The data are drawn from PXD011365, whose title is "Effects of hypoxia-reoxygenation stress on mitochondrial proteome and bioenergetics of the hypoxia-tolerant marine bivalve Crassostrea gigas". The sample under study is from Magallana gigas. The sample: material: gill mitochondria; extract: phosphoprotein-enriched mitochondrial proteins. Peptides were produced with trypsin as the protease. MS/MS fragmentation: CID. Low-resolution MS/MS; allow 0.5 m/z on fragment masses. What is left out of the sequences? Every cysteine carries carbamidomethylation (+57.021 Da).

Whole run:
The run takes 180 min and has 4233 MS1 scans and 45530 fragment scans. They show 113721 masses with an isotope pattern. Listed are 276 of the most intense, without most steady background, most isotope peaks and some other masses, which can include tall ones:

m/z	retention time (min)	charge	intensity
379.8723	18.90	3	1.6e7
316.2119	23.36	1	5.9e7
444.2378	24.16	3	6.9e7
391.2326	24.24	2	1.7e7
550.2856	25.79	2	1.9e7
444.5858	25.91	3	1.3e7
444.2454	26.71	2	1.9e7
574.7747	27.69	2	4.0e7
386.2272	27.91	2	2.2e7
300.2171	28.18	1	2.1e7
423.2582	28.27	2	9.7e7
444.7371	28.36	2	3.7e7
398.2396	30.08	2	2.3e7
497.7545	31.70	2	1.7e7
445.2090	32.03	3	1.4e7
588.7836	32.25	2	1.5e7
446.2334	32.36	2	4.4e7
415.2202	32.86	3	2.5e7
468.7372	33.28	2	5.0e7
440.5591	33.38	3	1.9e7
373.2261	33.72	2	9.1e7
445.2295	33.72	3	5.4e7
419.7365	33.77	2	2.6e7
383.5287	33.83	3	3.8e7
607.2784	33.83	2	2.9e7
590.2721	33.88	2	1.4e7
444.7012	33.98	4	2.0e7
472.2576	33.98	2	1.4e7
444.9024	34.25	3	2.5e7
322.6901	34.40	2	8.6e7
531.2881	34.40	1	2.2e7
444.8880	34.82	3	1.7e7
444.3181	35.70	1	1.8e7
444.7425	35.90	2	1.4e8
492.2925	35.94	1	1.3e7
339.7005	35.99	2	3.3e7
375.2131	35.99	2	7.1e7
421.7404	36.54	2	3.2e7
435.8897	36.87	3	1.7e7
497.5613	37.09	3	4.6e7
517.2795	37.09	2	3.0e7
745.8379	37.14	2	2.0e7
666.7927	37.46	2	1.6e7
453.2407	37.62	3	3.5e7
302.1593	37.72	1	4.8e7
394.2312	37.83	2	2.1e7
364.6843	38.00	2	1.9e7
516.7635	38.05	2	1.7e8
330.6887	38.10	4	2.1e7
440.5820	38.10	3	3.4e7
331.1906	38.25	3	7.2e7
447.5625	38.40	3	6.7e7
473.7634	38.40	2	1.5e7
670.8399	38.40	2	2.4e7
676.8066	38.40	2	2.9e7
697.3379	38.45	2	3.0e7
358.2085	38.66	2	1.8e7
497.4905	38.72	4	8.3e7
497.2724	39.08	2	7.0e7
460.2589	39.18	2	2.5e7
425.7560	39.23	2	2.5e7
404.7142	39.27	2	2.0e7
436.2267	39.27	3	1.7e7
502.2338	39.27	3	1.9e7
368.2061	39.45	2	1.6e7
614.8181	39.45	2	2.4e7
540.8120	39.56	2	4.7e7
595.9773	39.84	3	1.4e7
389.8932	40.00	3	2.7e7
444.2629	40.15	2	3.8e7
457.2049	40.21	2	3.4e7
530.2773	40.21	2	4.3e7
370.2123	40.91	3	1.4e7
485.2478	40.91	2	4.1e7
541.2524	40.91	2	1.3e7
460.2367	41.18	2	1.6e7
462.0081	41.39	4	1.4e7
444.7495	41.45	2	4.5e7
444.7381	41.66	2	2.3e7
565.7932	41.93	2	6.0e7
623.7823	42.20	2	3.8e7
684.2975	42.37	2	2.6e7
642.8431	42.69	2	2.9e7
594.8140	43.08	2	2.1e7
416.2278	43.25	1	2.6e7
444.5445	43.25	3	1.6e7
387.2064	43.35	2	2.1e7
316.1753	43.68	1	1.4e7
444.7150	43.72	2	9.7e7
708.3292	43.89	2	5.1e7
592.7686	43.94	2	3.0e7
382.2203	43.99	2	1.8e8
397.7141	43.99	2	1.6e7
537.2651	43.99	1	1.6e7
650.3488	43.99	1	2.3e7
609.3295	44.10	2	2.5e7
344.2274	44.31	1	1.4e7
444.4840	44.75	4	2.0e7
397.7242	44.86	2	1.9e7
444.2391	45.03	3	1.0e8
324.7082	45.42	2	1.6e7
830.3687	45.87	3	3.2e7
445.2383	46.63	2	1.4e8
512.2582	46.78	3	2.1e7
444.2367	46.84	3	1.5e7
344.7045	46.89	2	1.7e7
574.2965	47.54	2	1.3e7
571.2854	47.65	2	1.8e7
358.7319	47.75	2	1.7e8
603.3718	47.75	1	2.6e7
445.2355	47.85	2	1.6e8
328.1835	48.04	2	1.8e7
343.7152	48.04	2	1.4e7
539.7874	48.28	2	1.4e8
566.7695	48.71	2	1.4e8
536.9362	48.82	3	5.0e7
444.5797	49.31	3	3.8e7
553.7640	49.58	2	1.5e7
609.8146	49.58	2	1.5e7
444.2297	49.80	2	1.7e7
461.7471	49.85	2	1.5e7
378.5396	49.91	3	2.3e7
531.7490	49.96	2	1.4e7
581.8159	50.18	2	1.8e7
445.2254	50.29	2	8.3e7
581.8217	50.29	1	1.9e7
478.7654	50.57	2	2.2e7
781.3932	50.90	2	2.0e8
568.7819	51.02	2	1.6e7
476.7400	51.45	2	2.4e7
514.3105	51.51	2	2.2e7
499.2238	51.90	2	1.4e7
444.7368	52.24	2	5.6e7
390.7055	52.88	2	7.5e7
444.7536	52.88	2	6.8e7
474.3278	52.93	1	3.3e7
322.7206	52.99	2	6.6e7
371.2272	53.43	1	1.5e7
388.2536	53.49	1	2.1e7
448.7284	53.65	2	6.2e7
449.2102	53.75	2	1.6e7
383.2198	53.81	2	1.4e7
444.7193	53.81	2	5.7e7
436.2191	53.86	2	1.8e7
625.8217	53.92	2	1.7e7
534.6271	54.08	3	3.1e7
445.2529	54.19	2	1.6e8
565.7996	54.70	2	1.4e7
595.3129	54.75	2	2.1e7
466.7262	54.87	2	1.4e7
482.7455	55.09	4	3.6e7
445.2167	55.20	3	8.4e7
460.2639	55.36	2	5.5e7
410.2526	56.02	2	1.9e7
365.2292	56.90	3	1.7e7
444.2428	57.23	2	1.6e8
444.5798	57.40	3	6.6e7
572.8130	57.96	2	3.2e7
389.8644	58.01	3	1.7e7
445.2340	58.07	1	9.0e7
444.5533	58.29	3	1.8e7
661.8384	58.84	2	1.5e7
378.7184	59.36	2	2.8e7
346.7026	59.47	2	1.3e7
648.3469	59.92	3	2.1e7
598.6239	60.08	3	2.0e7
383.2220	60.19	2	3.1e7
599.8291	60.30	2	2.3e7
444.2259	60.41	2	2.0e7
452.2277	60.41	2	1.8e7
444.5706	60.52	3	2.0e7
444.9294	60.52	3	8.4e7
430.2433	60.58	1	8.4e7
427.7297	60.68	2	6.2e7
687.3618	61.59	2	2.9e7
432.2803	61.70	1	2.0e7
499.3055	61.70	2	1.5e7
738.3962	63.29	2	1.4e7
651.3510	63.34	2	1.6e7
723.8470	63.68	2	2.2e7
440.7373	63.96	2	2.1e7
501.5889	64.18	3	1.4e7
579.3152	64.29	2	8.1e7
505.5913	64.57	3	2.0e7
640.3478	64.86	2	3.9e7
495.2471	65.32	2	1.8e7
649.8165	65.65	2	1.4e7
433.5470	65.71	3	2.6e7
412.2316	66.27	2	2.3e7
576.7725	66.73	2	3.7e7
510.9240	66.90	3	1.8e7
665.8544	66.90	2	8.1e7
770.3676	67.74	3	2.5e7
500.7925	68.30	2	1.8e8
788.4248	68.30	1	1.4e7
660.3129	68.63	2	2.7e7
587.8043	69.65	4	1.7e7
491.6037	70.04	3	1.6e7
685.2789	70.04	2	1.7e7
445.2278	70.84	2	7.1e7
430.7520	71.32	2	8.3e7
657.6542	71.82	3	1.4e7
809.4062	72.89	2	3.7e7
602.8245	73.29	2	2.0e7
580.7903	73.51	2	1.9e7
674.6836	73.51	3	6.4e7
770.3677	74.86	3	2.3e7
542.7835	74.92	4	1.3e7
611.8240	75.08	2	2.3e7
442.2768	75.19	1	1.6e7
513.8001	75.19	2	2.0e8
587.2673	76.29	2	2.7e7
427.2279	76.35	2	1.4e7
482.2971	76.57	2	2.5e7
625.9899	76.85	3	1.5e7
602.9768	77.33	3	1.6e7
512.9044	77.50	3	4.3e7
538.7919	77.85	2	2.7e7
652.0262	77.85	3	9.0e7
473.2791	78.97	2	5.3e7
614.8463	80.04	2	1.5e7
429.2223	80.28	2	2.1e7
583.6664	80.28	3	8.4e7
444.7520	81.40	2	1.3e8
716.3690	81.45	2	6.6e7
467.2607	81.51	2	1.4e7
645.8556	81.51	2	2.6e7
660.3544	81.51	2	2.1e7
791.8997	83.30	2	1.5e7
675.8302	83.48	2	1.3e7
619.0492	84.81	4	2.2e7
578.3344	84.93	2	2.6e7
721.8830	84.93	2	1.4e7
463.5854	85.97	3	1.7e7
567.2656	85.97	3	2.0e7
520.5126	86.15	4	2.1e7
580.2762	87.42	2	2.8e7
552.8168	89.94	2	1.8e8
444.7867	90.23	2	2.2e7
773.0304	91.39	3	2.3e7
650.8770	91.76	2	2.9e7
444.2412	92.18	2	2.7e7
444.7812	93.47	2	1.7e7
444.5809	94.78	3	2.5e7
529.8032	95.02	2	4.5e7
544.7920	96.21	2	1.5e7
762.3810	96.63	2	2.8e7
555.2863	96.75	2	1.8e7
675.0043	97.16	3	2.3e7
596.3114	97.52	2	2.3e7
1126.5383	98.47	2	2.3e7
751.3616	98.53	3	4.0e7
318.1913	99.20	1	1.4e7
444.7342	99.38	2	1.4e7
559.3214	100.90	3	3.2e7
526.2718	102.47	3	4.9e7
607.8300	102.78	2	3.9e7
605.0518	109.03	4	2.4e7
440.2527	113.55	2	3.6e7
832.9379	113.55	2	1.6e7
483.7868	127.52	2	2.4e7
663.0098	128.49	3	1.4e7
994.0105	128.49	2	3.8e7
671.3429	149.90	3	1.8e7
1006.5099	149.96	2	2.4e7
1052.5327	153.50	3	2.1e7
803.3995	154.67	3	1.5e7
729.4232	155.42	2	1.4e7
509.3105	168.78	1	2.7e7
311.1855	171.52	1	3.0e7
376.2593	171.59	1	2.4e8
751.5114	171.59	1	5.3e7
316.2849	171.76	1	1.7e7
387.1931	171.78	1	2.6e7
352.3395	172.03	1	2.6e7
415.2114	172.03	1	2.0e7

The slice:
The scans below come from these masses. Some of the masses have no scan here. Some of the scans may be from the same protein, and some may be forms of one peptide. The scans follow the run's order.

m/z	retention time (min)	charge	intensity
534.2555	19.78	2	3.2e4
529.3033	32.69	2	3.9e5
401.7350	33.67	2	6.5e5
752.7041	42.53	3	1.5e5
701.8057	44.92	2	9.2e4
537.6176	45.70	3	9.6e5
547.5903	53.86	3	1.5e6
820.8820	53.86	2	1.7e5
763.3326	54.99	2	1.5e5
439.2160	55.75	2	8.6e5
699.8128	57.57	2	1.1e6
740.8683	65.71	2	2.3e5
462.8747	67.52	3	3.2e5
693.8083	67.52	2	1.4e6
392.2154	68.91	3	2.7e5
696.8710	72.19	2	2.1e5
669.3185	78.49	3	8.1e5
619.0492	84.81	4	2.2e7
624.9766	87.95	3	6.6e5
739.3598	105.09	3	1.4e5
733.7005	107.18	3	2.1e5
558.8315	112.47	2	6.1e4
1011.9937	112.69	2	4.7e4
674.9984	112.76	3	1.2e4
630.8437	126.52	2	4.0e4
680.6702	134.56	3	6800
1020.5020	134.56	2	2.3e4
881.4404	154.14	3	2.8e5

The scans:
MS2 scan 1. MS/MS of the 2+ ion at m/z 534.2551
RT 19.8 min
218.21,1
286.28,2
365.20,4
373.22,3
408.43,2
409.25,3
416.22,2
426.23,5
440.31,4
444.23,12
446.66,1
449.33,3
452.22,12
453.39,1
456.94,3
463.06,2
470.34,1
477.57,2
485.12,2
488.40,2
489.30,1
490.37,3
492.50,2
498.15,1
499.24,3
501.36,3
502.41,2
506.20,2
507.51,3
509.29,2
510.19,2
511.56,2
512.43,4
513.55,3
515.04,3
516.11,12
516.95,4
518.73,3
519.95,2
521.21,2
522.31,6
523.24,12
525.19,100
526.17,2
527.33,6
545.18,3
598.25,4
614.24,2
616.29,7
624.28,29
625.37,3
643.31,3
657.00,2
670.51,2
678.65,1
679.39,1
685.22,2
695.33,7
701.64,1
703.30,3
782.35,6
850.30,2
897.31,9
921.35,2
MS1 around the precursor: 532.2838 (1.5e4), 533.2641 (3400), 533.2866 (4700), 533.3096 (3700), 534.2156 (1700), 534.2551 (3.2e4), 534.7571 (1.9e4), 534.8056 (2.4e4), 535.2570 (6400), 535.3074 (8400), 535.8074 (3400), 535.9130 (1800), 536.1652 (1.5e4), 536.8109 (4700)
Fragment annotation: 365.20 is y3; 452.22 is y4; 523.24 is y5; 624.28 is y6; 695.33 is y7; 782.35 is y8; 897.31 is y9; 449.33 is y9++; 286.28 is b3; 373.22 is b4; 444.23 is b5; 545.18 is b6; 616.29 is b7; 703.30 is b8; 850.30 is b9; 921.35 is b10; 426.23 is b5-H2O; 527.33 is b6-H2O; 598.25 is b7-H2O; 685.22 is b8-H2O; 525.19 is p-H2O++; 453.39 is y4 isotope; 625.37 is y6 isotope
Candidates, best first:
#1 GLDSATASM[+15.9949]AK: 99%

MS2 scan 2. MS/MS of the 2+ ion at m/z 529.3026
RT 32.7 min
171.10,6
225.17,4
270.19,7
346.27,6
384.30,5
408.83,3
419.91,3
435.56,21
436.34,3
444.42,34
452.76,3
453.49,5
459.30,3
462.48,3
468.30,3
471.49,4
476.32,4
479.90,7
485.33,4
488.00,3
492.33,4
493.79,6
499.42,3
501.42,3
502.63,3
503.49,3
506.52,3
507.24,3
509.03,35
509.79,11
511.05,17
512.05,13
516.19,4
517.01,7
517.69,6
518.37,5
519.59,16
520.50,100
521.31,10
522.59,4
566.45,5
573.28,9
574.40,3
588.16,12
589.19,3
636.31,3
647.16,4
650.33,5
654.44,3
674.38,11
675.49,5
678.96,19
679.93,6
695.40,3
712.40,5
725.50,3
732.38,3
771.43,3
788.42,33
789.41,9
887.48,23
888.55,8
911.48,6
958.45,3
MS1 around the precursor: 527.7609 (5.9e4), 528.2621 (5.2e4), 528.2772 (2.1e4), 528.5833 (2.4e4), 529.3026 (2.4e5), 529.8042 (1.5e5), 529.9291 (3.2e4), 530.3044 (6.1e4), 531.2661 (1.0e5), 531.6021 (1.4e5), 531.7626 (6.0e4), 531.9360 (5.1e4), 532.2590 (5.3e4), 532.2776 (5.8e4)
Fragment annotation: 346.27 is y3; 459.30 is y4; 573.28 is y5; 674.38 is y6; 788.42 is y7; 887.48 is y8; 444.42 is y8++; 958.45 is y9; 171.10 is b2; 270.19 is b3; 384.30 is b4; 485.33 is b5; 712.40 is b7; 911.48 is b9; 771.43 is y7-NH3; 468.30 is b5-NH3; 695.40 is b7-NH3; 520.50 is p-H2O++; 574.40 is y5 isotope; 675.49 is y6 isotope; 789.41 is y7 isotope; 888.55 is y8 isotope
Candidates, best first:
#1 VAVNTNLAQK: 99%

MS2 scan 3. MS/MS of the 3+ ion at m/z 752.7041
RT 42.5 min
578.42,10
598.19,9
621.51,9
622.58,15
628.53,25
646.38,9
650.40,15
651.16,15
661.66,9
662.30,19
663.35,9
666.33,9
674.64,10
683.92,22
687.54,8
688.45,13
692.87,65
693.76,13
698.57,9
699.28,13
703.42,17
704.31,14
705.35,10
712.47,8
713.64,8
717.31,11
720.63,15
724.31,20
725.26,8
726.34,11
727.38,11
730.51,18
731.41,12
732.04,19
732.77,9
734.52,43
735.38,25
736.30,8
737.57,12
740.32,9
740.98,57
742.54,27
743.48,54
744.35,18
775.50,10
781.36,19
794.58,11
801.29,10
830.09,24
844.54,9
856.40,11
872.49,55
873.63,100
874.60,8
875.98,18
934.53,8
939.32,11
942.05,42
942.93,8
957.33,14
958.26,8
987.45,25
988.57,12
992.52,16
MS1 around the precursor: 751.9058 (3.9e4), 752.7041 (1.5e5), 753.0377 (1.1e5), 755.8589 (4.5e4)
Fragment annotation: 688.45 is y6; 775.50 is y7; 872.49 is y8; 987.45 is y9; 650.40 is y12++; 794.58 is y15++; 830.09 is y16++; 873.63 is y17++; 942.05 is y18++; 992.52 is y19++; 598.19 is b5; 957.33 is b9; 692.87 is b13++; 934.53 is b18++; 958.26 is b9 isotope; 988.57 is y9 isotope
Candidates, best first:
#1 [+42.0106]-TETHSASNSPSKDPSVTVIEK: 99%

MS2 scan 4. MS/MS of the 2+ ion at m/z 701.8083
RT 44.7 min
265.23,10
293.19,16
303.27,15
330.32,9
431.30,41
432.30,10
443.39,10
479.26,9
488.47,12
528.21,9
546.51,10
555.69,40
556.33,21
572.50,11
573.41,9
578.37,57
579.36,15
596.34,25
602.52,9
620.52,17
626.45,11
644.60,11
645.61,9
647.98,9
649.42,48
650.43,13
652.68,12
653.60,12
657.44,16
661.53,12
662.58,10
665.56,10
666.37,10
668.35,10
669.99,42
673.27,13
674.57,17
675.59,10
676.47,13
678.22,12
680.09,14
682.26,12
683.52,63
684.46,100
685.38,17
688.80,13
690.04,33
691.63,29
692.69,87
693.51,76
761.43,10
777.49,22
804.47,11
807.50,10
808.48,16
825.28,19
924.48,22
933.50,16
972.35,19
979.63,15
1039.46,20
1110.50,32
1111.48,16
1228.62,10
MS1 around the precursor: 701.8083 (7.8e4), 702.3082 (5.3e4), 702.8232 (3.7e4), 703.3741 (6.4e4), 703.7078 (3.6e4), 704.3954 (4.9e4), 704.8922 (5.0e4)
Fragment annotation: 303.27 is y2; 431.30 is y3; 578.37 is y4; 649.42 is y5; 777.49 is y6; 924.48 is y7; 1039.46 is y8; 1110.50 is y9; 555.69 is y9++; 620.52 is y10++; 293.19 is b2; 479.26 is b4; 825.28 is b7; 972.35 is b8; 1228.62 is b10; 265.23 is a2; 692.69 is p-H2O++; 432.30 is y3 isotope; 579.36 is y4 isotope; 650.43 is y5 isotope; 1111.48 is y9 isotope
Candidates, best first:
#1 YEADM[+15.9949]QAFQQR: 99%

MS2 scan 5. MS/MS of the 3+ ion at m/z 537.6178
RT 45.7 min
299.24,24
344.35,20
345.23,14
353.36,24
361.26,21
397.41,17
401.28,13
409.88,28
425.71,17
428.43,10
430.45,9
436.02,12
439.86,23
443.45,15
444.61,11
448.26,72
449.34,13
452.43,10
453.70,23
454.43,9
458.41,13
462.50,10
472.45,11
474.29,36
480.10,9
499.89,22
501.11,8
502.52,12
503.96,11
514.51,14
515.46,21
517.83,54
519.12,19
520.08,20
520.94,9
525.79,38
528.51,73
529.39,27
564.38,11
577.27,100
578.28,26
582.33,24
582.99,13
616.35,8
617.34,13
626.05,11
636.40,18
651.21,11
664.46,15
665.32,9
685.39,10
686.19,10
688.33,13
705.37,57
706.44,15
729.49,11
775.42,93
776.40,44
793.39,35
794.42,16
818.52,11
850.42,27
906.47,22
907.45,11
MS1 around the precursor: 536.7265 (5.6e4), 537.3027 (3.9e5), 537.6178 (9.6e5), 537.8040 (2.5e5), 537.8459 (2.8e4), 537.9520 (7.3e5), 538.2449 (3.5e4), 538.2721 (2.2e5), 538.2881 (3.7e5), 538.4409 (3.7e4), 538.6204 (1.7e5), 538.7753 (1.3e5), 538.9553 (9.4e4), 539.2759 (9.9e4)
Fragment annotation: 361.26 is y3; 448.26 is y4; 577.27 is y5; 705.37 is y6; 818.52 is y7; 409.88 is y7++; 474.29 is y8++; 685.39 is y12++; 664.46 is b6; 793.39 is b7; 397.41 is b7++; 906.47 is b8; 453.70 is b8++; 517.83 is b9++; 582.33 is b10++; 626.05 is b11++; 688.33 is y6-NH3; 775.42 is b7-H2O; 636.40 is a6; 449.34 is y4 isotope; 578.28 is y5 isotope; 706.44 is y6 isotope; 776.40 is b7-H2O isotope; 794.42 is b7 isotope; 907.45 is b8 isotope
Candidates, best first:
#1 LKASTYELQESSVR: 99%

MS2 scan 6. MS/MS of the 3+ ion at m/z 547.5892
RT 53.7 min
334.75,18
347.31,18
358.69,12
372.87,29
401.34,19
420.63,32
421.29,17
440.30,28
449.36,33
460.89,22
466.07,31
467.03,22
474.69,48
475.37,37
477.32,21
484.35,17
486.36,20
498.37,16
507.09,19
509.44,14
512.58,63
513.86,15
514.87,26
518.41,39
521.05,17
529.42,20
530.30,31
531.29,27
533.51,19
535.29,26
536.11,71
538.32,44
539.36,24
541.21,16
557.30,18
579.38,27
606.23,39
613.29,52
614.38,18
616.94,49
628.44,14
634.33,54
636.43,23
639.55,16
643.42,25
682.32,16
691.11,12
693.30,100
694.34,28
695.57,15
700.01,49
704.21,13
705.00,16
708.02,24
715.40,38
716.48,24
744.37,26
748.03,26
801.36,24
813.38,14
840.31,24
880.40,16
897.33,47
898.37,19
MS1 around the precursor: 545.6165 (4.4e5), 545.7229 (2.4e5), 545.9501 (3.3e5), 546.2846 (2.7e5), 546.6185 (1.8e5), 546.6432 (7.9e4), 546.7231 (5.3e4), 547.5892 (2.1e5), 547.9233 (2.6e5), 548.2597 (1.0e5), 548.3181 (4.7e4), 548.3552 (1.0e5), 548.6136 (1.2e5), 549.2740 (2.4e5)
Fragment annotation: 477.32 is y4; 606.23 is y5; 693.30 is y6; 347.31 is y6++; 840.31 is y7; 420.63 is y7++; 897.33 is y8; 449.36 is y8++; 514.87 is y9++; 579.38 is y10++; 643.42 is y11++; 700.01 is y12++; 484.35 is b4; 613.29 is b5; 744.37 is b6; 372.87 is b6++; 801.36 is b7; 401.34 is b7++; 474.69 is b8++; 518.41 is b9++; 704.21 is b12++; 748.03 is b13++; 614.38 is b5 isotope; 694.34 is y6 isotope; 898.37 is y8 isotope
Candidates, best first:
#1 NKLQEMGFSENESK: 99%

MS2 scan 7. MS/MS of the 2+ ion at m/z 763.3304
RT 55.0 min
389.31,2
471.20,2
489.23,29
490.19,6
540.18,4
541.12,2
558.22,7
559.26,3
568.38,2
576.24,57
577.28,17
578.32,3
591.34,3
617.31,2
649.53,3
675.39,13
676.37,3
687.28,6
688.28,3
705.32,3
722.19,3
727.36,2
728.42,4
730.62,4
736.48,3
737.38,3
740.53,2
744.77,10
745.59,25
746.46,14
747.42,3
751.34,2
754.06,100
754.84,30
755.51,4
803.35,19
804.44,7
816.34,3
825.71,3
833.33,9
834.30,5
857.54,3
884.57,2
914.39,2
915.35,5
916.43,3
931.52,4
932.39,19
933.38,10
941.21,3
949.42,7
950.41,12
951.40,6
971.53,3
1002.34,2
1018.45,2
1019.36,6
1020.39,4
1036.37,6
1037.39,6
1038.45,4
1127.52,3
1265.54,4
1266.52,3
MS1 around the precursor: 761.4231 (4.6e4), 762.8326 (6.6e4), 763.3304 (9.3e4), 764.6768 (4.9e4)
Fragment annotation: none
Candidates, best first: no reliable match

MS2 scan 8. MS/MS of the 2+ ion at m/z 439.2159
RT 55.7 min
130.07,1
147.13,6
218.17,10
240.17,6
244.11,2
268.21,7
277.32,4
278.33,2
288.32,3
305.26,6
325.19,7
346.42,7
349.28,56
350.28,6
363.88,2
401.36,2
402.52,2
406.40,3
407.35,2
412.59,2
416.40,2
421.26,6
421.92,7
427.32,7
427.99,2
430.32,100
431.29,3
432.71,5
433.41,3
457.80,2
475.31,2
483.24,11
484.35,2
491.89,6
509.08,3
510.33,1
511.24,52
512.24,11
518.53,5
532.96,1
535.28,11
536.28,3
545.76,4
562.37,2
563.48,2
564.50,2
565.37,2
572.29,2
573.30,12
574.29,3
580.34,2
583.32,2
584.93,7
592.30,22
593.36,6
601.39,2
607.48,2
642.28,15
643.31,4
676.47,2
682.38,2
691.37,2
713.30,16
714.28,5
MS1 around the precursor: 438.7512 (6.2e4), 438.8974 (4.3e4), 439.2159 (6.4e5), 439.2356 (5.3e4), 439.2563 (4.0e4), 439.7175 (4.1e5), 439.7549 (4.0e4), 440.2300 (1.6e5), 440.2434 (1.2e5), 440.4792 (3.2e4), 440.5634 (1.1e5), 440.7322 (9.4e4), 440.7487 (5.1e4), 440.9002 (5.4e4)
Fragment annotation: 147.13 is y1; 218.17 is y2; 349.28 is y3; 535.28 is y4; 592.30 is y5; 325.19 is b4-H2O; 511.24 is b5-H2O; 642.28 is b6-H2O; 713.30 is b7-H2O; 430.32 is p-H2O++; 350.28 is y3 isotope; 512.24 is b5-H2O isotope; 536.28 is y4 isotope; 593.36 is y5 isotope; 643.31 is b6-H2O isotope; 714.28 is b7-H2O isotope
Candidates, best first:
#1 EGVGWMAK: 99%

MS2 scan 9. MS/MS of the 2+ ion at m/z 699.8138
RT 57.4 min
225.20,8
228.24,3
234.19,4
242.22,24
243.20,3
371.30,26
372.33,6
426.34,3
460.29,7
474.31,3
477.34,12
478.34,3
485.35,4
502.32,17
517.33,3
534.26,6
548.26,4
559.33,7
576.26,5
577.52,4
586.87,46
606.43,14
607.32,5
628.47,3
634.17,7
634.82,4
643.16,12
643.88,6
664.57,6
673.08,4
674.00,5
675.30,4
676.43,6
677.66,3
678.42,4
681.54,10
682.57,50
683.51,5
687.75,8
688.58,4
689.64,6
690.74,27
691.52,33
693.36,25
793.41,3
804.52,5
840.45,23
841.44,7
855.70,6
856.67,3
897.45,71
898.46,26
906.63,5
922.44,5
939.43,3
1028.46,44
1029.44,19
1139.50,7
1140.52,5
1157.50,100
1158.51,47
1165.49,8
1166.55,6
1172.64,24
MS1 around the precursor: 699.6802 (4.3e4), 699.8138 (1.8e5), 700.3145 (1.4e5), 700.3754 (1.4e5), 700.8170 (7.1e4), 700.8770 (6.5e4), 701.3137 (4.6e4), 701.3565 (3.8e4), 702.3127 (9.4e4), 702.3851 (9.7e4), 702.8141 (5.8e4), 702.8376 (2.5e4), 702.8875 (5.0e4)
Against scan 6, the neutral mass is about 242.13 Da lighter. Shared peaks include that scan's y4, y5, y6, y7, y8 and y11++. Moved by the same mass: that scan's b4 to 242.22 (b2 here), b5 to 371.30 (b3 here), b6 to 502.32 (b4 here), b7 to 559.33 (b5 here).
Fragment annotation: 234.19 is y2; 477.34 is y4; 606.43 is y5; 693.36 is y6; 840.45 is y7; 897.45 is y8; 1028.46 is y9; 1157.50 is y10; 643.16 is y11++; 242.22 is b2; 371.30 is b3; 502.32 is b4; 559.33 is b5; 793.41 is b7; 922.44 is b8; 1165.49 is b10; 460.29 is y4-NH3; 675.30 is y6-H2O; 676.43 is y6-NH3; 1139.50 is y10-H2O; 225.20 is b2-NH3; 485.35 is b4-NH3; 474.31 is a4; 678.42 is a6; 690.74 is p-H2O++; 372.33 is b3 isotope; 478.34 is y4 isotope; 607.32 is y5 isotope; 841.44 is y7 isotope; 898.46 is y8 isotope; 1029.44 is y9 isotope; 1158.51 is y10 isotope; 1166.55 is b10 isotope
Candidates, best first:
#1 LQEMGFSENESK: 99%

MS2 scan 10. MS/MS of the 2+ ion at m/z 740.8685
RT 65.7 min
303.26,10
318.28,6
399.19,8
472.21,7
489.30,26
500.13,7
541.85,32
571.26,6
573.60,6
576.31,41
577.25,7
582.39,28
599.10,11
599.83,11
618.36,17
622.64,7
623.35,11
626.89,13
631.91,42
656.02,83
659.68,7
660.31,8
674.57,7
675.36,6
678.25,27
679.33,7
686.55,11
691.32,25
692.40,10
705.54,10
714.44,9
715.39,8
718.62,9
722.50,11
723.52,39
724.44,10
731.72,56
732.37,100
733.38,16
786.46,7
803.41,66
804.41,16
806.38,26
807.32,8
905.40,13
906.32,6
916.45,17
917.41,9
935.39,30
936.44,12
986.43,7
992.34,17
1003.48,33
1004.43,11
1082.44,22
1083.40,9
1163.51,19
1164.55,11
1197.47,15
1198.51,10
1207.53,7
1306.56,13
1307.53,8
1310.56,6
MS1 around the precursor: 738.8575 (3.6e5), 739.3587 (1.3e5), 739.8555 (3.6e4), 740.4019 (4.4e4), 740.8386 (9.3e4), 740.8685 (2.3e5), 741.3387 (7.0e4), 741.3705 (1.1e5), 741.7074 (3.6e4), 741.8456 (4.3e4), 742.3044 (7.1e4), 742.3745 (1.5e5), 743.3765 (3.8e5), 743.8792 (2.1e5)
Fragment annotation: 489.30 is y4; 618.36 is y5; 732.37 is y6; 803.41 is y7; 916.45 is y8; 1003.48 is y9; 1163.51 is y10; 582.39 is y10++; 631.91 is y11++; 705.54 is y12++; 318.28 is b3; 678.25 is b6; 992.34 is b9; 1207.53 is b11; 1306.56 is b12; 472.21 is y4-NH3; 786.46 is y7-NH3; 986.43 is y9-NH3; 660.31 is b6-H2O; 731.72 is p-H2O++; 679.33 is b6 isotope; 733.38 is y6 isotope; 804.41 is y7 isotope; 917.41 is y8 isotope; 1004.43 is y9 isotope; 1164.55 is y10 isotope; 1307.53 is b12 isotope
Candidates, best first:
#1 AFVCSLANENTVR: 90%

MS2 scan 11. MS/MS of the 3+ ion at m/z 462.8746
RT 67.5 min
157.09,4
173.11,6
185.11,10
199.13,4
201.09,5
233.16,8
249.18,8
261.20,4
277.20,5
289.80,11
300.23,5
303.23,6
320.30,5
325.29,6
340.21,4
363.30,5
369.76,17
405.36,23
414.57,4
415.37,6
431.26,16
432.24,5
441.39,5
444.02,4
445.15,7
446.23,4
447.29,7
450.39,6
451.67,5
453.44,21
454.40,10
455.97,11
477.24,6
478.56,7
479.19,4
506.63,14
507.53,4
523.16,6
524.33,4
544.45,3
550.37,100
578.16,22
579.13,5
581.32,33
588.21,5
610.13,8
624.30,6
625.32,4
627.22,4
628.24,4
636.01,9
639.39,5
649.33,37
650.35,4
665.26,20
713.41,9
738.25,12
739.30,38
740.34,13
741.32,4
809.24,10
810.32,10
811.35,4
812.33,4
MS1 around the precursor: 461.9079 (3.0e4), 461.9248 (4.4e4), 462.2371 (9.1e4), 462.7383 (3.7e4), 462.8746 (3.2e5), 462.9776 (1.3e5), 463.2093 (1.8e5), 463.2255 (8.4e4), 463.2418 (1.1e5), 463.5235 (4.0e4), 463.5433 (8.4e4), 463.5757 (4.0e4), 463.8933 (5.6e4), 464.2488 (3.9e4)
Compared with scan 4, the neutral mass is about 16.00 Da lighter. Shared peaks include scan 4's b4, y2, y3, y4 and y5. Moved by the same mass: scan 4's b7 to 809.24.
Fragment annotation: 303.23 is y2; 431.26 is y3; 578.16 is y4; 289.80 is y4++; 649.33 is y5; 325.29 is y5++; 479.19 is b4; 610.13 is b5; 738.25 is b6; 369.76 is b6++; 809.24 is b7; 405.36 is b7++; 157.09 is y1-H2O; 432.24 is y3 isotope; 579.13 is y4 isotope; 650.35 is y5 isotope
Candidates, best first:
#1 YEADMQAFQQR: 99%

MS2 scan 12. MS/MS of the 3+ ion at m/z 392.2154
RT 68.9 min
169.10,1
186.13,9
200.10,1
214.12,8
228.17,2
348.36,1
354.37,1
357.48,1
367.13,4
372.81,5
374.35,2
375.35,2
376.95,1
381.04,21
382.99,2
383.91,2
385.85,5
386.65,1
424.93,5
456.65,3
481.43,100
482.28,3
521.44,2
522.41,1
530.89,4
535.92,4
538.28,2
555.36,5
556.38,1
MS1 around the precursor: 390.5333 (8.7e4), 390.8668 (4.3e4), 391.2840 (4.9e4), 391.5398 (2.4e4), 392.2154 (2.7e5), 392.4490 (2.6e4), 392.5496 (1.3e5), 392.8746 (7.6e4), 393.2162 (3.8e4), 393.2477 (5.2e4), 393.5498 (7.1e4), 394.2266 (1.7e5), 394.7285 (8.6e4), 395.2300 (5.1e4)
Fragment annotation: 367.13 is y6++; 424.93 is y7++; 481.43 is y8++; 530.89 is y9++; 214.12 is b2; 186.13 is a2
Candidates, best first:
#1 NVIDELSKEK: 90%

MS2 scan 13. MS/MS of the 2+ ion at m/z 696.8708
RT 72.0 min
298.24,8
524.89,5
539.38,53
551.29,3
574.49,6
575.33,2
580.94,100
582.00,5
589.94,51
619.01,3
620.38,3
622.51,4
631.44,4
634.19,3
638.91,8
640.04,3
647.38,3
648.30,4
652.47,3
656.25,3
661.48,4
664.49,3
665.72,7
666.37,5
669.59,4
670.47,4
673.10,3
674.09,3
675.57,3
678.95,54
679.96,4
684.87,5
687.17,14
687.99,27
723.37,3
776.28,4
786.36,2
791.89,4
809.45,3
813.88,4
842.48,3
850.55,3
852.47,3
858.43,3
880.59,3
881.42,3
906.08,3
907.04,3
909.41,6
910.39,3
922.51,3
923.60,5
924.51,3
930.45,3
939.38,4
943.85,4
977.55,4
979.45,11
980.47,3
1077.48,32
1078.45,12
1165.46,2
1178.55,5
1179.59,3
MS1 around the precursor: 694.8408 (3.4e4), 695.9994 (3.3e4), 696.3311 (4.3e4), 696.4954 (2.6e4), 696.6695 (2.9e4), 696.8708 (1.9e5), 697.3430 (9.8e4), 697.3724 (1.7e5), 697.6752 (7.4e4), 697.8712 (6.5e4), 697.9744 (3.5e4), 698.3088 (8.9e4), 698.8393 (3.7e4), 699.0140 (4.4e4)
Fragment annotation: 551.29 is y5; 622.51 is y6; 723.37 is y7; 852.47 is y8; 909.41 is y9; 1077.48 is y11; 539.38 is y11++; 1178.55 is y12; 589.94 is y12++; 670.47 is b7; 842.48 is b9; 580.94 is y12-H2O++; 298.24 is b3-H2O; 687.99 is p-H2O++; 910.39 is y9 isotope; 1078.45 is y11 isotope; 1179.59 is y12 isotope
Candidates, best first:
#1 LTTPAGETAFTVGK: 99%

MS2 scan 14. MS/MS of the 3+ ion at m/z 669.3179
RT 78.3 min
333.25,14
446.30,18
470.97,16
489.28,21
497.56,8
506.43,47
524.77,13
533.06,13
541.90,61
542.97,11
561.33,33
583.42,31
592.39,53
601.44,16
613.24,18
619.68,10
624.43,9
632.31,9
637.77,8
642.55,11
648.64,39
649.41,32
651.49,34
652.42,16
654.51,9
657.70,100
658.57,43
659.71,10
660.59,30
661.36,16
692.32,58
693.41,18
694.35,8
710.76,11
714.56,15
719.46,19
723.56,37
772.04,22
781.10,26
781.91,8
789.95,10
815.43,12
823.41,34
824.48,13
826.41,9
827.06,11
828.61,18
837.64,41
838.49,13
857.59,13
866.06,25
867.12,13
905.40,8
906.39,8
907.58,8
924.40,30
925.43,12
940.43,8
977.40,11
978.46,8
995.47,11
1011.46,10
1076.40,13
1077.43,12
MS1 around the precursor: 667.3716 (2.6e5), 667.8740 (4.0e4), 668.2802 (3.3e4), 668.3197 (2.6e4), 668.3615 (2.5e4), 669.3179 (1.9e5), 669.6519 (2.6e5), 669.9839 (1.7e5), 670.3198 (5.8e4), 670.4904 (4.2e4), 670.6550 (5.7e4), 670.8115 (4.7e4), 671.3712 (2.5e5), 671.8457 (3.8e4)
Fragment annotation: 333.25 is y3; 446.30 is y4; 561.33 is y5; 692.32 is y6; 823.41 is y7; 924.40 is y8; 995.47 is y9; 940.43 is b9; 470.97 is b9++; 1011.46 is b10; 506.43 is b10++; 541.90 is b11++; 592.39 is b12++; 657.70 is b13++; 723.56 is b14++; 781.10 is b15++; 837.64 is b16++; 866.06 is b17++; 906.39 is y8-H2O; 583.42 is b12-H2O++; 772.04 is b15-H2O++; 693.41 is y6 isotope; 824.48 is y7 isotope; 925.43 is y8 isotope
Candidates, best first:
#1 GEGRPEVSQAATMMDIGTR: 99%

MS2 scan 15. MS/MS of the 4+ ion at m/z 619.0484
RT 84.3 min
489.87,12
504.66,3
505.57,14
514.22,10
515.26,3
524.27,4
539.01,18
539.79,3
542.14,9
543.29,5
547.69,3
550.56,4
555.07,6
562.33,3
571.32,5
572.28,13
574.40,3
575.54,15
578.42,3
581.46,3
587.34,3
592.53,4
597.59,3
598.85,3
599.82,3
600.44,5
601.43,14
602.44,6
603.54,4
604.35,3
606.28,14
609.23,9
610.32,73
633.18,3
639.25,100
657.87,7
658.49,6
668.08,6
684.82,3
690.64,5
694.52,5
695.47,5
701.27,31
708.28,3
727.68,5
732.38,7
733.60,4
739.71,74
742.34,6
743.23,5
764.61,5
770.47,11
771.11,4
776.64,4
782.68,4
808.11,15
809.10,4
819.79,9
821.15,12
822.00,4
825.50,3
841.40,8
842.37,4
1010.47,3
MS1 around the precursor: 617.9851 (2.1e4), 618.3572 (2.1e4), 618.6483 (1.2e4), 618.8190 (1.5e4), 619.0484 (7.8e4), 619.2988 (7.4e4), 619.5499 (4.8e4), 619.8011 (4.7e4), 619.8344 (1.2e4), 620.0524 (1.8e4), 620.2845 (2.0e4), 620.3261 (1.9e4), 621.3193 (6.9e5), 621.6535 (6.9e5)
Fragment annotation: none
Candidates, best first: no confident match

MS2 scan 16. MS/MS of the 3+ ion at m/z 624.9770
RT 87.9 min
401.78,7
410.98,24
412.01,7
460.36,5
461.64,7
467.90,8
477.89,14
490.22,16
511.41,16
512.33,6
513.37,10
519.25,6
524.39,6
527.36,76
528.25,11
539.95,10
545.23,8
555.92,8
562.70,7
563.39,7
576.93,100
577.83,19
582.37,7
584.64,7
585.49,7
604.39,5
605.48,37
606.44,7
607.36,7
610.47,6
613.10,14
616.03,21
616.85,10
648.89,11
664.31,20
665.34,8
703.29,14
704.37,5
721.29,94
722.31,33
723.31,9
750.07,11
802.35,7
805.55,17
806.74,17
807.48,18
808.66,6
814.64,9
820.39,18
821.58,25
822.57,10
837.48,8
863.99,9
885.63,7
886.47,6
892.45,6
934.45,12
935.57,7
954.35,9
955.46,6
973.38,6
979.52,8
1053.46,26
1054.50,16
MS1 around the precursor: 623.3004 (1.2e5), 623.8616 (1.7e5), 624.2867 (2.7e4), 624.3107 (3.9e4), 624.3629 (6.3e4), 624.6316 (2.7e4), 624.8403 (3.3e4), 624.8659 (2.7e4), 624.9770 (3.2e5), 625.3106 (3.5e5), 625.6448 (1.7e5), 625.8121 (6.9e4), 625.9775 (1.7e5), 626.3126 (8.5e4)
Fragment annotation: 490.22 is y4; 664.31 is y6; 721.29 is y7; 820.39 is y8; 460.36 is y9++; 954.35 is b9; 477.89 is b9++; 1053.46 is b10; 527.36 is b10++; 576.93 is b11++; 605.48 is b12++; 648.89 is b13++; 750.07 is b15++; 814.64 is b16++; 863.99 is b17++; 703.29 is y7-H2O; 802.35 is y8-H2O; 805.55 is b16-H2O++; 665.34 is y6 isotope; 722.31 is y7 isotope; 955.46 is b9 isotope; 1054.50 is b10 isotope
Candidates, best first:
#1 VMN[+0.9840]GHVPFAVVGSSDEVK: 85%

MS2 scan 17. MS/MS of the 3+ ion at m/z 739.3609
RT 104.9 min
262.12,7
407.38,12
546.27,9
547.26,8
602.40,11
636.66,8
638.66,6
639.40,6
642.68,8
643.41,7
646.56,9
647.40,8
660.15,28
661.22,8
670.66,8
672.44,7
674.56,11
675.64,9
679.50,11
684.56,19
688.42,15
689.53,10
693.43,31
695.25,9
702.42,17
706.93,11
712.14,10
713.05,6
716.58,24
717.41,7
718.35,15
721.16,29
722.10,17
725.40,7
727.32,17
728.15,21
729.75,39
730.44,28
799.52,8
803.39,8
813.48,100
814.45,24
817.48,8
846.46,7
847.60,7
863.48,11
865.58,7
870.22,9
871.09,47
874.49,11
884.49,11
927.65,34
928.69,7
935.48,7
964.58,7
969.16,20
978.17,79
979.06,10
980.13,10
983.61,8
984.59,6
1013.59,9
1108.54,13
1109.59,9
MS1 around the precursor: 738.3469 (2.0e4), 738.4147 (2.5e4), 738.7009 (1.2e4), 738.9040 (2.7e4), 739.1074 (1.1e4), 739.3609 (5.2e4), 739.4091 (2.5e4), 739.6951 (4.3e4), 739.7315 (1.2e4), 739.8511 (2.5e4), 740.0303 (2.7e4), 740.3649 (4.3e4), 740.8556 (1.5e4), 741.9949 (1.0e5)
Fragment annotation: 813.48 is y7; 407.38 is y7++; 1013.59 is y9; 638.66 is y11++; 871.09 is y16++; 927.65 is y17++; 978.17 is y18++; 262.12 is b2; 884.49 is b8; 602.40 is b11++; 702.42 is b13++; 693.43 is b13-H2O++; 799.52 is b15-H2O++; 863.48 is b16-H2O++; 716.58 is y6 or y13++; 814.45 is y7 isotope
Candidates, best first:
#1 NM[+15.9949]TLN[+0.9840]GHVGFDSLPDQLVNK: 85%

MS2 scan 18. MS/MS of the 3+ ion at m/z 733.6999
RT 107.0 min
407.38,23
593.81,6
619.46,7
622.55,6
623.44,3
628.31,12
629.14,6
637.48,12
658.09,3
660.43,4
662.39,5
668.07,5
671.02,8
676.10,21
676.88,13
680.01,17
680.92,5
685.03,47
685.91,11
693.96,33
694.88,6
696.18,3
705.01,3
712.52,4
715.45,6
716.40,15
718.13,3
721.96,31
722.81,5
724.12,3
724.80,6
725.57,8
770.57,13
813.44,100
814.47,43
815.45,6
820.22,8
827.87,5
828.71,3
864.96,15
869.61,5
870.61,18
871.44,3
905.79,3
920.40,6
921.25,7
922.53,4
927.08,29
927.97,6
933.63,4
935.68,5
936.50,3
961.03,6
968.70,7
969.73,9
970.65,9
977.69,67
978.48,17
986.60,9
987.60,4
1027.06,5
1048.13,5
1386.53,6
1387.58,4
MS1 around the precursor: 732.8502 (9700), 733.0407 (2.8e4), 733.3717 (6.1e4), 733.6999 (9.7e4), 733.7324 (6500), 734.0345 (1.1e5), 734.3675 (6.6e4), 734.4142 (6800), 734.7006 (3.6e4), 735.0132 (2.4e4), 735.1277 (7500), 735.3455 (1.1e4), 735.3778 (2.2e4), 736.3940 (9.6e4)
Relative to scan 17, this peptide measures about 16.98 Da lighter. Shared peaks include that scan's y7, y7++, y16++ and y18++. Moved by the same mass, divided by the ion's charge: scan 17's b11++ to 593.81, b13++ to 693.96.
Fragment annotation: 716.40 is y6; 813.44 is y7; 407.38 is y7++; 870.61 is y16++; 927.08 is y17++; 977.69 is y18++; 593.81 is b11++; 637.48 is b12++; 1386.53 is b13; 693.96 is b13++; 920.40 is b17++; 1027.06 is b19++; 628.31 is b12-H2O++; 685.03 is b13-H2O++; 814.47 is y7 isotope; 1387.58 is b13 isotope
Candidates, best first:
#1 NMTLNGHVGFDSLPDQLVNK: 99%

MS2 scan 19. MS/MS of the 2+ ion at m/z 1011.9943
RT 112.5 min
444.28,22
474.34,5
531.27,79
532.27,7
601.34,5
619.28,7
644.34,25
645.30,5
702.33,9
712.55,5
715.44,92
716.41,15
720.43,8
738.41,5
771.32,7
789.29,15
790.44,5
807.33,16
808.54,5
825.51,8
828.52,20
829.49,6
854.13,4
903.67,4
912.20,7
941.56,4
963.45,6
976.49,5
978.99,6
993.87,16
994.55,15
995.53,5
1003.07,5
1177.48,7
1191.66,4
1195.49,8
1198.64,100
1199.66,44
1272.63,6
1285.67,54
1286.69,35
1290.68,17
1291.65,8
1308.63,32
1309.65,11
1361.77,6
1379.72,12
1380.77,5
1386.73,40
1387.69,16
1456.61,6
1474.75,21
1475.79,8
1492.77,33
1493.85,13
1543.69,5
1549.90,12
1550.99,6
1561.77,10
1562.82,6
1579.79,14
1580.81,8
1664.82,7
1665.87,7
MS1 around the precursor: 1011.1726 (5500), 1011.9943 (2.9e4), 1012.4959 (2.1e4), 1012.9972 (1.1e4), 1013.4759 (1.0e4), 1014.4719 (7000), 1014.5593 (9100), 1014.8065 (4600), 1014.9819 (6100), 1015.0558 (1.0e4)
Fragment annotation: 444.28 is y4; 531.27 is y5; 644.34 is y6; 715.44 is y7; 828.52 is y8; 941.56 is y9; 1198.64 is y11; 1285.67 is y12; 1386.73 is y13; 1549.90 is y14; 1664.82 is y15; 474.34 is b5; 738.41 is b7; 825.51 is b8; 1195.49 is b11; 1308.63 is b12; 1379.72 is b13; 1492.77 is b14; 1579.79 is b15; 619.28 is b6-H2O; 720.43 is b7-H2O; 807.33 is b8-H2O; 1177.48 is b11-H2O; 1290.68 is b12-H2O; 1361.77 is b13-H2O; 1474.75 is b14-H2O; 1561.77 is b15-H2O; 1003.07 is p-H2O++; 532.27 is y5 isotope; 645.30 is y6 isotope; 716.41 is y7 isotope; 829.49 is y8 isotope; 1199.66 is y11 isotope; 1286.69 is y12 isotope; 1291.65 is b12-H2O isotope; 1309.65 is b12 isotope; 1380.77 is b13 isotope; 1387.69 is y13 isotope; 1475.79 is b14-H2O isotope; 1493.85 is b14 isotope; 1550.99 is y14 isotope; 1580.81 is b15 isotope; 1665.87 is y15 isotope
Candidates, best first:
#1 TGSIDYTSPCLIALSPDGR: 99%

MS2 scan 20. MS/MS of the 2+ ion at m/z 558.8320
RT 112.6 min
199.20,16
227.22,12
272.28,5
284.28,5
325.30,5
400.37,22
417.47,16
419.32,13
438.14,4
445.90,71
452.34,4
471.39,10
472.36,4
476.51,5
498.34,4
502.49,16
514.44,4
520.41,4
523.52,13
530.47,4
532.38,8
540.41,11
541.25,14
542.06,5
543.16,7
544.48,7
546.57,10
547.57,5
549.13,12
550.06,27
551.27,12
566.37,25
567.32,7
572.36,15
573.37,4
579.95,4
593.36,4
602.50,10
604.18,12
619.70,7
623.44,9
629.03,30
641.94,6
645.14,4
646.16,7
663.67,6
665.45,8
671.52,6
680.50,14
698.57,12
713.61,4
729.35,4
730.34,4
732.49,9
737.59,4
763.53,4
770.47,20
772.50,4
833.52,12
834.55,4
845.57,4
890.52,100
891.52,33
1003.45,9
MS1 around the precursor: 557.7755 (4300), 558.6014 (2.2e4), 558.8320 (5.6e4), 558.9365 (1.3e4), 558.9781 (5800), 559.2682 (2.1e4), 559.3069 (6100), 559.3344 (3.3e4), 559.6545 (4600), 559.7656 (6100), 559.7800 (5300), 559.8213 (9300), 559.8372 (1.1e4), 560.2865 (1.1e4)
Fragment annotation: 272.28 is y2; 419.32 is y3; 566.37 is y4; 665.45 is y5; 833.52 is y7; 417.47 is y7++; 890.52 is y8; 445.90 is y8++; 502.49 is y9++; 227.22 is b2; 284.28 is b3; 452.34 is b5; 698.57 is b7; 845.57 is b8; 680.50 is b7-H2O; 199.20 is a2; 550.06 is p-H2O++; 567.32 is y4 isotope; 834.55 is y7 isotope; 891.52 is y8 isotope
Candidates, best first:
#1 IIGPAVFFPR: 99%

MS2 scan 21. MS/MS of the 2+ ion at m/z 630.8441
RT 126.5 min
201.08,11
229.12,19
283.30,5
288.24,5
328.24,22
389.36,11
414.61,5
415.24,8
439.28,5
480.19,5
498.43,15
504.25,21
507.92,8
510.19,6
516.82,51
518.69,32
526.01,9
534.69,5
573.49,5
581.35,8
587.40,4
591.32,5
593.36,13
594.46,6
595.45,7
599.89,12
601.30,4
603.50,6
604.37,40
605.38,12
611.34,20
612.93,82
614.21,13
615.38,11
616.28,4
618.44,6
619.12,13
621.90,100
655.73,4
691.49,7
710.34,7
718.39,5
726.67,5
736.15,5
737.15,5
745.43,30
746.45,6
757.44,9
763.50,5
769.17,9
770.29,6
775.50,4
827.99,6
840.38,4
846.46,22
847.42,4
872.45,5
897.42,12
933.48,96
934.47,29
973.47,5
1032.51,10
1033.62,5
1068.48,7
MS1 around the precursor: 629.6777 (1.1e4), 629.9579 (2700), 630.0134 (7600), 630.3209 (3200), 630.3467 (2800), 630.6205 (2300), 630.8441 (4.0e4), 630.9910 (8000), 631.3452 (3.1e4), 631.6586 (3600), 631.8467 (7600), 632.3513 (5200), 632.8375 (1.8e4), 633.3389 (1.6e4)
Fragment annotation: 288.24 is y2; 389.36 is y3; 504.25 is y4; 745.43 is y6; 846.46 is y7; 933.48 is y8; 1032.51 is y9; 516.82 is y9++; 573.49 is y10++; 229.12 is b2; 328.24 is b3; 415.24 is b4; 757.44 is b7; 872.45 is b8; 973.47 is b9; 507.92 is y9-H2O++; 611.34 is b6-H2O; 1068.48 is b10-H2O; 201.08 is a2; 621.90 is p-H2O++; 746.45 is y6 isotope; 847.42 is y7 isotope; 934.47 is y8 isotope; 1033.62 is y9 isotope
Candidates, best first:
#1 DLVSTLQDTIR: 99%

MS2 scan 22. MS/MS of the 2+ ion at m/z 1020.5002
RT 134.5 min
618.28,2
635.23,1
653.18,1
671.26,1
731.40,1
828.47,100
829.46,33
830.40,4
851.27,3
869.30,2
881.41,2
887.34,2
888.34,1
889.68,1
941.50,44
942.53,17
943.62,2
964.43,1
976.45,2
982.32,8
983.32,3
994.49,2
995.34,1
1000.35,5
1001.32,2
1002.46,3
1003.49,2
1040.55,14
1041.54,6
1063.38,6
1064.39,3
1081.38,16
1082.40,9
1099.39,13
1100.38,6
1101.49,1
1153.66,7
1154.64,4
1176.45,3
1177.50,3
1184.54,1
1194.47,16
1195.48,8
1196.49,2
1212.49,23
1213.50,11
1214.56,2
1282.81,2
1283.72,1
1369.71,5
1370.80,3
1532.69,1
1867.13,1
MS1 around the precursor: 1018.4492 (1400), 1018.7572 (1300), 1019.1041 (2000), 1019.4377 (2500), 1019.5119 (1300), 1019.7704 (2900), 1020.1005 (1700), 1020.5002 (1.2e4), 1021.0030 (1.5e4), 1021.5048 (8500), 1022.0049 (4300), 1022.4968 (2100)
Fragment annotation: 618.28 is y6; 731.40 is y7; 828.47 is y8; 941.50 is y9; 1040.55 is y10; 1153.66 is y11; 1282.81 is y12; 1369.71 is y13; 887.34 is b8; 1000.35 is b9; 1099.39 is b10; 1212.49 is b11; 653.18 is b6-H2O; 869.30 is b8-H2O; 982.32 is b9-H2O; 1081.38 is b10-H2O; 1194.47 is b11-H2O; 829.46 is y8 isotope; 888.34 is b8 isotope; 942.53 is y9 isotope; 983.32 is b9-H2O isotope; 1001.32 is b9 isotope; 1041.54 is y10 isotope; 1082.40 is b10-H2O isotope; 1100.38 is b10 isotope; 1154.64 is y11 isotope; 1195.48 is b11-H2O isotope; 1213.50 is b11 isotope; 1283.72 is y12 isotope; 1370.80 is y13 isotope
Candidates, best first:
#1 SMSDSYSELVIPLSDVAAR: 99%

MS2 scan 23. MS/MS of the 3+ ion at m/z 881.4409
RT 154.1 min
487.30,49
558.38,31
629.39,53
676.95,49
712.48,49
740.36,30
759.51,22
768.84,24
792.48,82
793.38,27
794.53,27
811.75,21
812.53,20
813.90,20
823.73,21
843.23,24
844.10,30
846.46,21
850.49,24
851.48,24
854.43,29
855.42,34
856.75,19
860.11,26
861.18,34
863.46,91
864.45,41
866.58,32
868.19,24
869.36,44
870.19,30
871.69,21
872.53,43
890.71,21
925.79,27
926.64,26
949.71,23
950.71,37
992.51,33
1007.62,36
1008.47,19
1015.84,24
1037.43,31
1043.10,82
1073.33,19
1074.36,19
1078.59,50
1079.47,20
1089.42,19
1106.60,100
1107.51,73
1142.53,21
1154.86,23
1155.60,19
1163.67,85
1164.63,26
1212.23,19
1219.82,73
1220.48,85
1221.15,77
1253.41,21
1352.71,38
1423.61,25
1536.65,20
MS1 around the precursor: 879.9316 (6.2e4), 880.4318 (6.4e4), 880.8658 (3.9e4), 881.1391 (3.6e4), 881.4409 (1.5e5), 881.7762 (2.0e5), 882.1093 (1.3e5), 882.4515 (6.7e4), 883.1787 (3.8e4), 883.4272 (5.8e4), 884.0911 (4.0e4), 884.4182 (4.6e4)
Fragment annotation: 487.30 is y5; 558.38 is y6; 629.39 is y7; 792.48 is y8; 863.46 is y9; 992.51 is y10; 1106.60 is y11; 759.51 is y15++; 740.36 is b6; 1253.41 is b11; 1352.71 is b12; 676.95 is b12++; 1423.61 is b13; 712.48 is b13++; 1536.65 is b14; 768.84 is b14++; 890.71 is b16++; 925.79 is b17++; 1007.62 is b18++; 1043.10 is b19++; 1078.59 is b20++; 1163.67 is b22++; 1220.48 is b23++; 846.46 is y9-NH3; 793.38 is y8 isotope; 864.45 is y9 isotope; 1107.51 is y11 isotope
Candidates, best first:
#1 GEFYNEASNLQVAINEAYAAGLIGK: 99%

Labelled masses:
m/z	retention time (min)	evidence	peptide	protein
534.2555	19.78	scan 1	GLDSATASM[+15.9949]AK	Long-chain specific acyl-CoA dehydrogenase, mitochondrial (K1RDF6)
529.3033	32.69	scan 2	VAVNTNLAQK	small monomeric GTPase (A0A8W8LEL2)
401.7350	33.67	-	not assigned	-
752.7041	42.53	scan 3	[+42.0106]-TETHSASNSPSKDPSVTVIEK	small monomeric GTPase (A0A8W8LEL2)
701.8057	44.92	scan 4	YEADM[+15.9949]QAFQQR	Septin (K1QND2)
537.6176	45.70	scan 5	LKASTYELQESSVR	Septin (K1QND2)
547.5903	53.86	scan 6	NKLQEMGFSENESK	Septin (K1QND2)
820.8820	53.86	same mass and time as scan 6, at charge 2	NKLQEMGFSENESK	Septin (K1QND2)
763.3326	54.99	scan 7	not assigned	-
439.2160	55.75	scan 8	EGVGWMAK	NADH dehydrogenase [ubiquinone] flavoprotein 1, mitochondrial (K1QFP5)
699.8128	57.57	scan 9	LQEMGFSENESK	Septin (K1QND2)
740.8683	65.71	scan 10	AFVCSLANENTVR	Transducin beta-like protein 2 (A0A8W8KC37)
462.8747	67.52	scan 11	YEADMQAFQQR	Septin (K1QND2)
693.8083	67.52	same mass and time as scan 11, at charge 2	YEADMQAFQQR	Septin (K1QND2)
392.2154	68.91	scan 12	NVIDELSKEK	Non-neuronal cytoplasmic intermediate filament protein (K1PBC0)
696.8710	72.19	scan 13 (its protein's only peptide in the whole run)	LTTPAGETAFTVGK	Growth hormone-inducible transmembrane protein (K1QWN7) (rests on one peptide)
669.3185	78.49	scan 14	GEGRPEVSQAATMMDIGTR	Long-chain specific acyl-CoA dehydrogenase, mitochondrial (K1RDF6)
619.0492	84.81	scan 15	not assigned	-
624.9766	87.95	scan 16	VMN[+0.9840]GHVPFAVVGSSDEVK	Septin (K1QND2)
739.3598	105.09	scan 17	NM[+15.9949]TLN[+0.9840]GHVGFDSLPDQLVNK	Septin (K1QND2)
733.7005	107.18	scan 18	NMTLNGHVGFDSLPDQLVNK	Septin (K1QND2)
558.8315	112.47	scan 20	IIGPAVFFPR	NADH dehydrogenase [ubiquinone] 1 alpha subcomplex assembly factor 3 (A0A8W8HVX4)
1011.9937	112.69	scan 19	TGSIDYTSPCLIALSPDGR	Transducin beta-like protein 2 (A0A8W8KC37)
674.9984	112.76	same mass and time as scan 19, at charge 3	TGSIDYTSPCLIALSPDGR	Transducin beta-like protein 2 (A0A8W8KC37)
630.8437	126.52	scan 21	DLVSTLQDTIR	Dynactin subunit 1 (A0A8W8INB7)
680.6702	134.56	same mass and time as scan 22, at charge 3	SMSDSYSELVIPLSDVAAR	Acyl-coenzyme A thioesterase 9, mitochondrial (K1QG74)
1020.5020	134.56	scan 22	SMSDSYSELVIPLSDVAAR	Acyl-coenzyme A thioesterase 9, mitochondrial (K1QG74)
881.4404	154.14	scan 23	GEFYNEASNLQVAINEAYAAGLIGK	NADH dehydrogenase [ubiquinone] flavoprotein 1, mitochondrial (K1QFP5)

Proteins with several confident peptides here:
- Scans 1 and 14: 2 peptides of Long-chain specific acyl-CoA dehydrogenase, mitochondrial (CGI_10028471, K1RDF6, Magallana gigas). These scans cover residues 66-84 and 393-403 of its 464 residues.
- Scans 2 and 3: 2 peptides of small monomeric GTPase (A0A8W8LEL2, Magallana gigas). These scans cover residues 8-28 and 157-166 of its 248 residues.
- Scans 4, 5, 6, 9, 11, 16, 17 and 18: 6 peptides of Septin (CGI_10022558, K1QND2, Magallana gigas). These scans cover residues 79-98, 144-157, 291-308, 364-377 and 448-458 of its 475 residues.
- Scans 8 and 23: 2 peptides of NADH dehydrogenase [ubiquinone] flavoprotein 1, mitochondrial (CGI_10024081, K1QFP5, Magallana gigas). These scans cover residues 163-187 and 390-397 of its 466 residues.
- Scans 10 and 19: 2 peptides of Transducin beta-like protein 2 (A0A8W8KC37, Magallana gigas). These scans cover residues 155-167 and 328-346 of its 457 residues.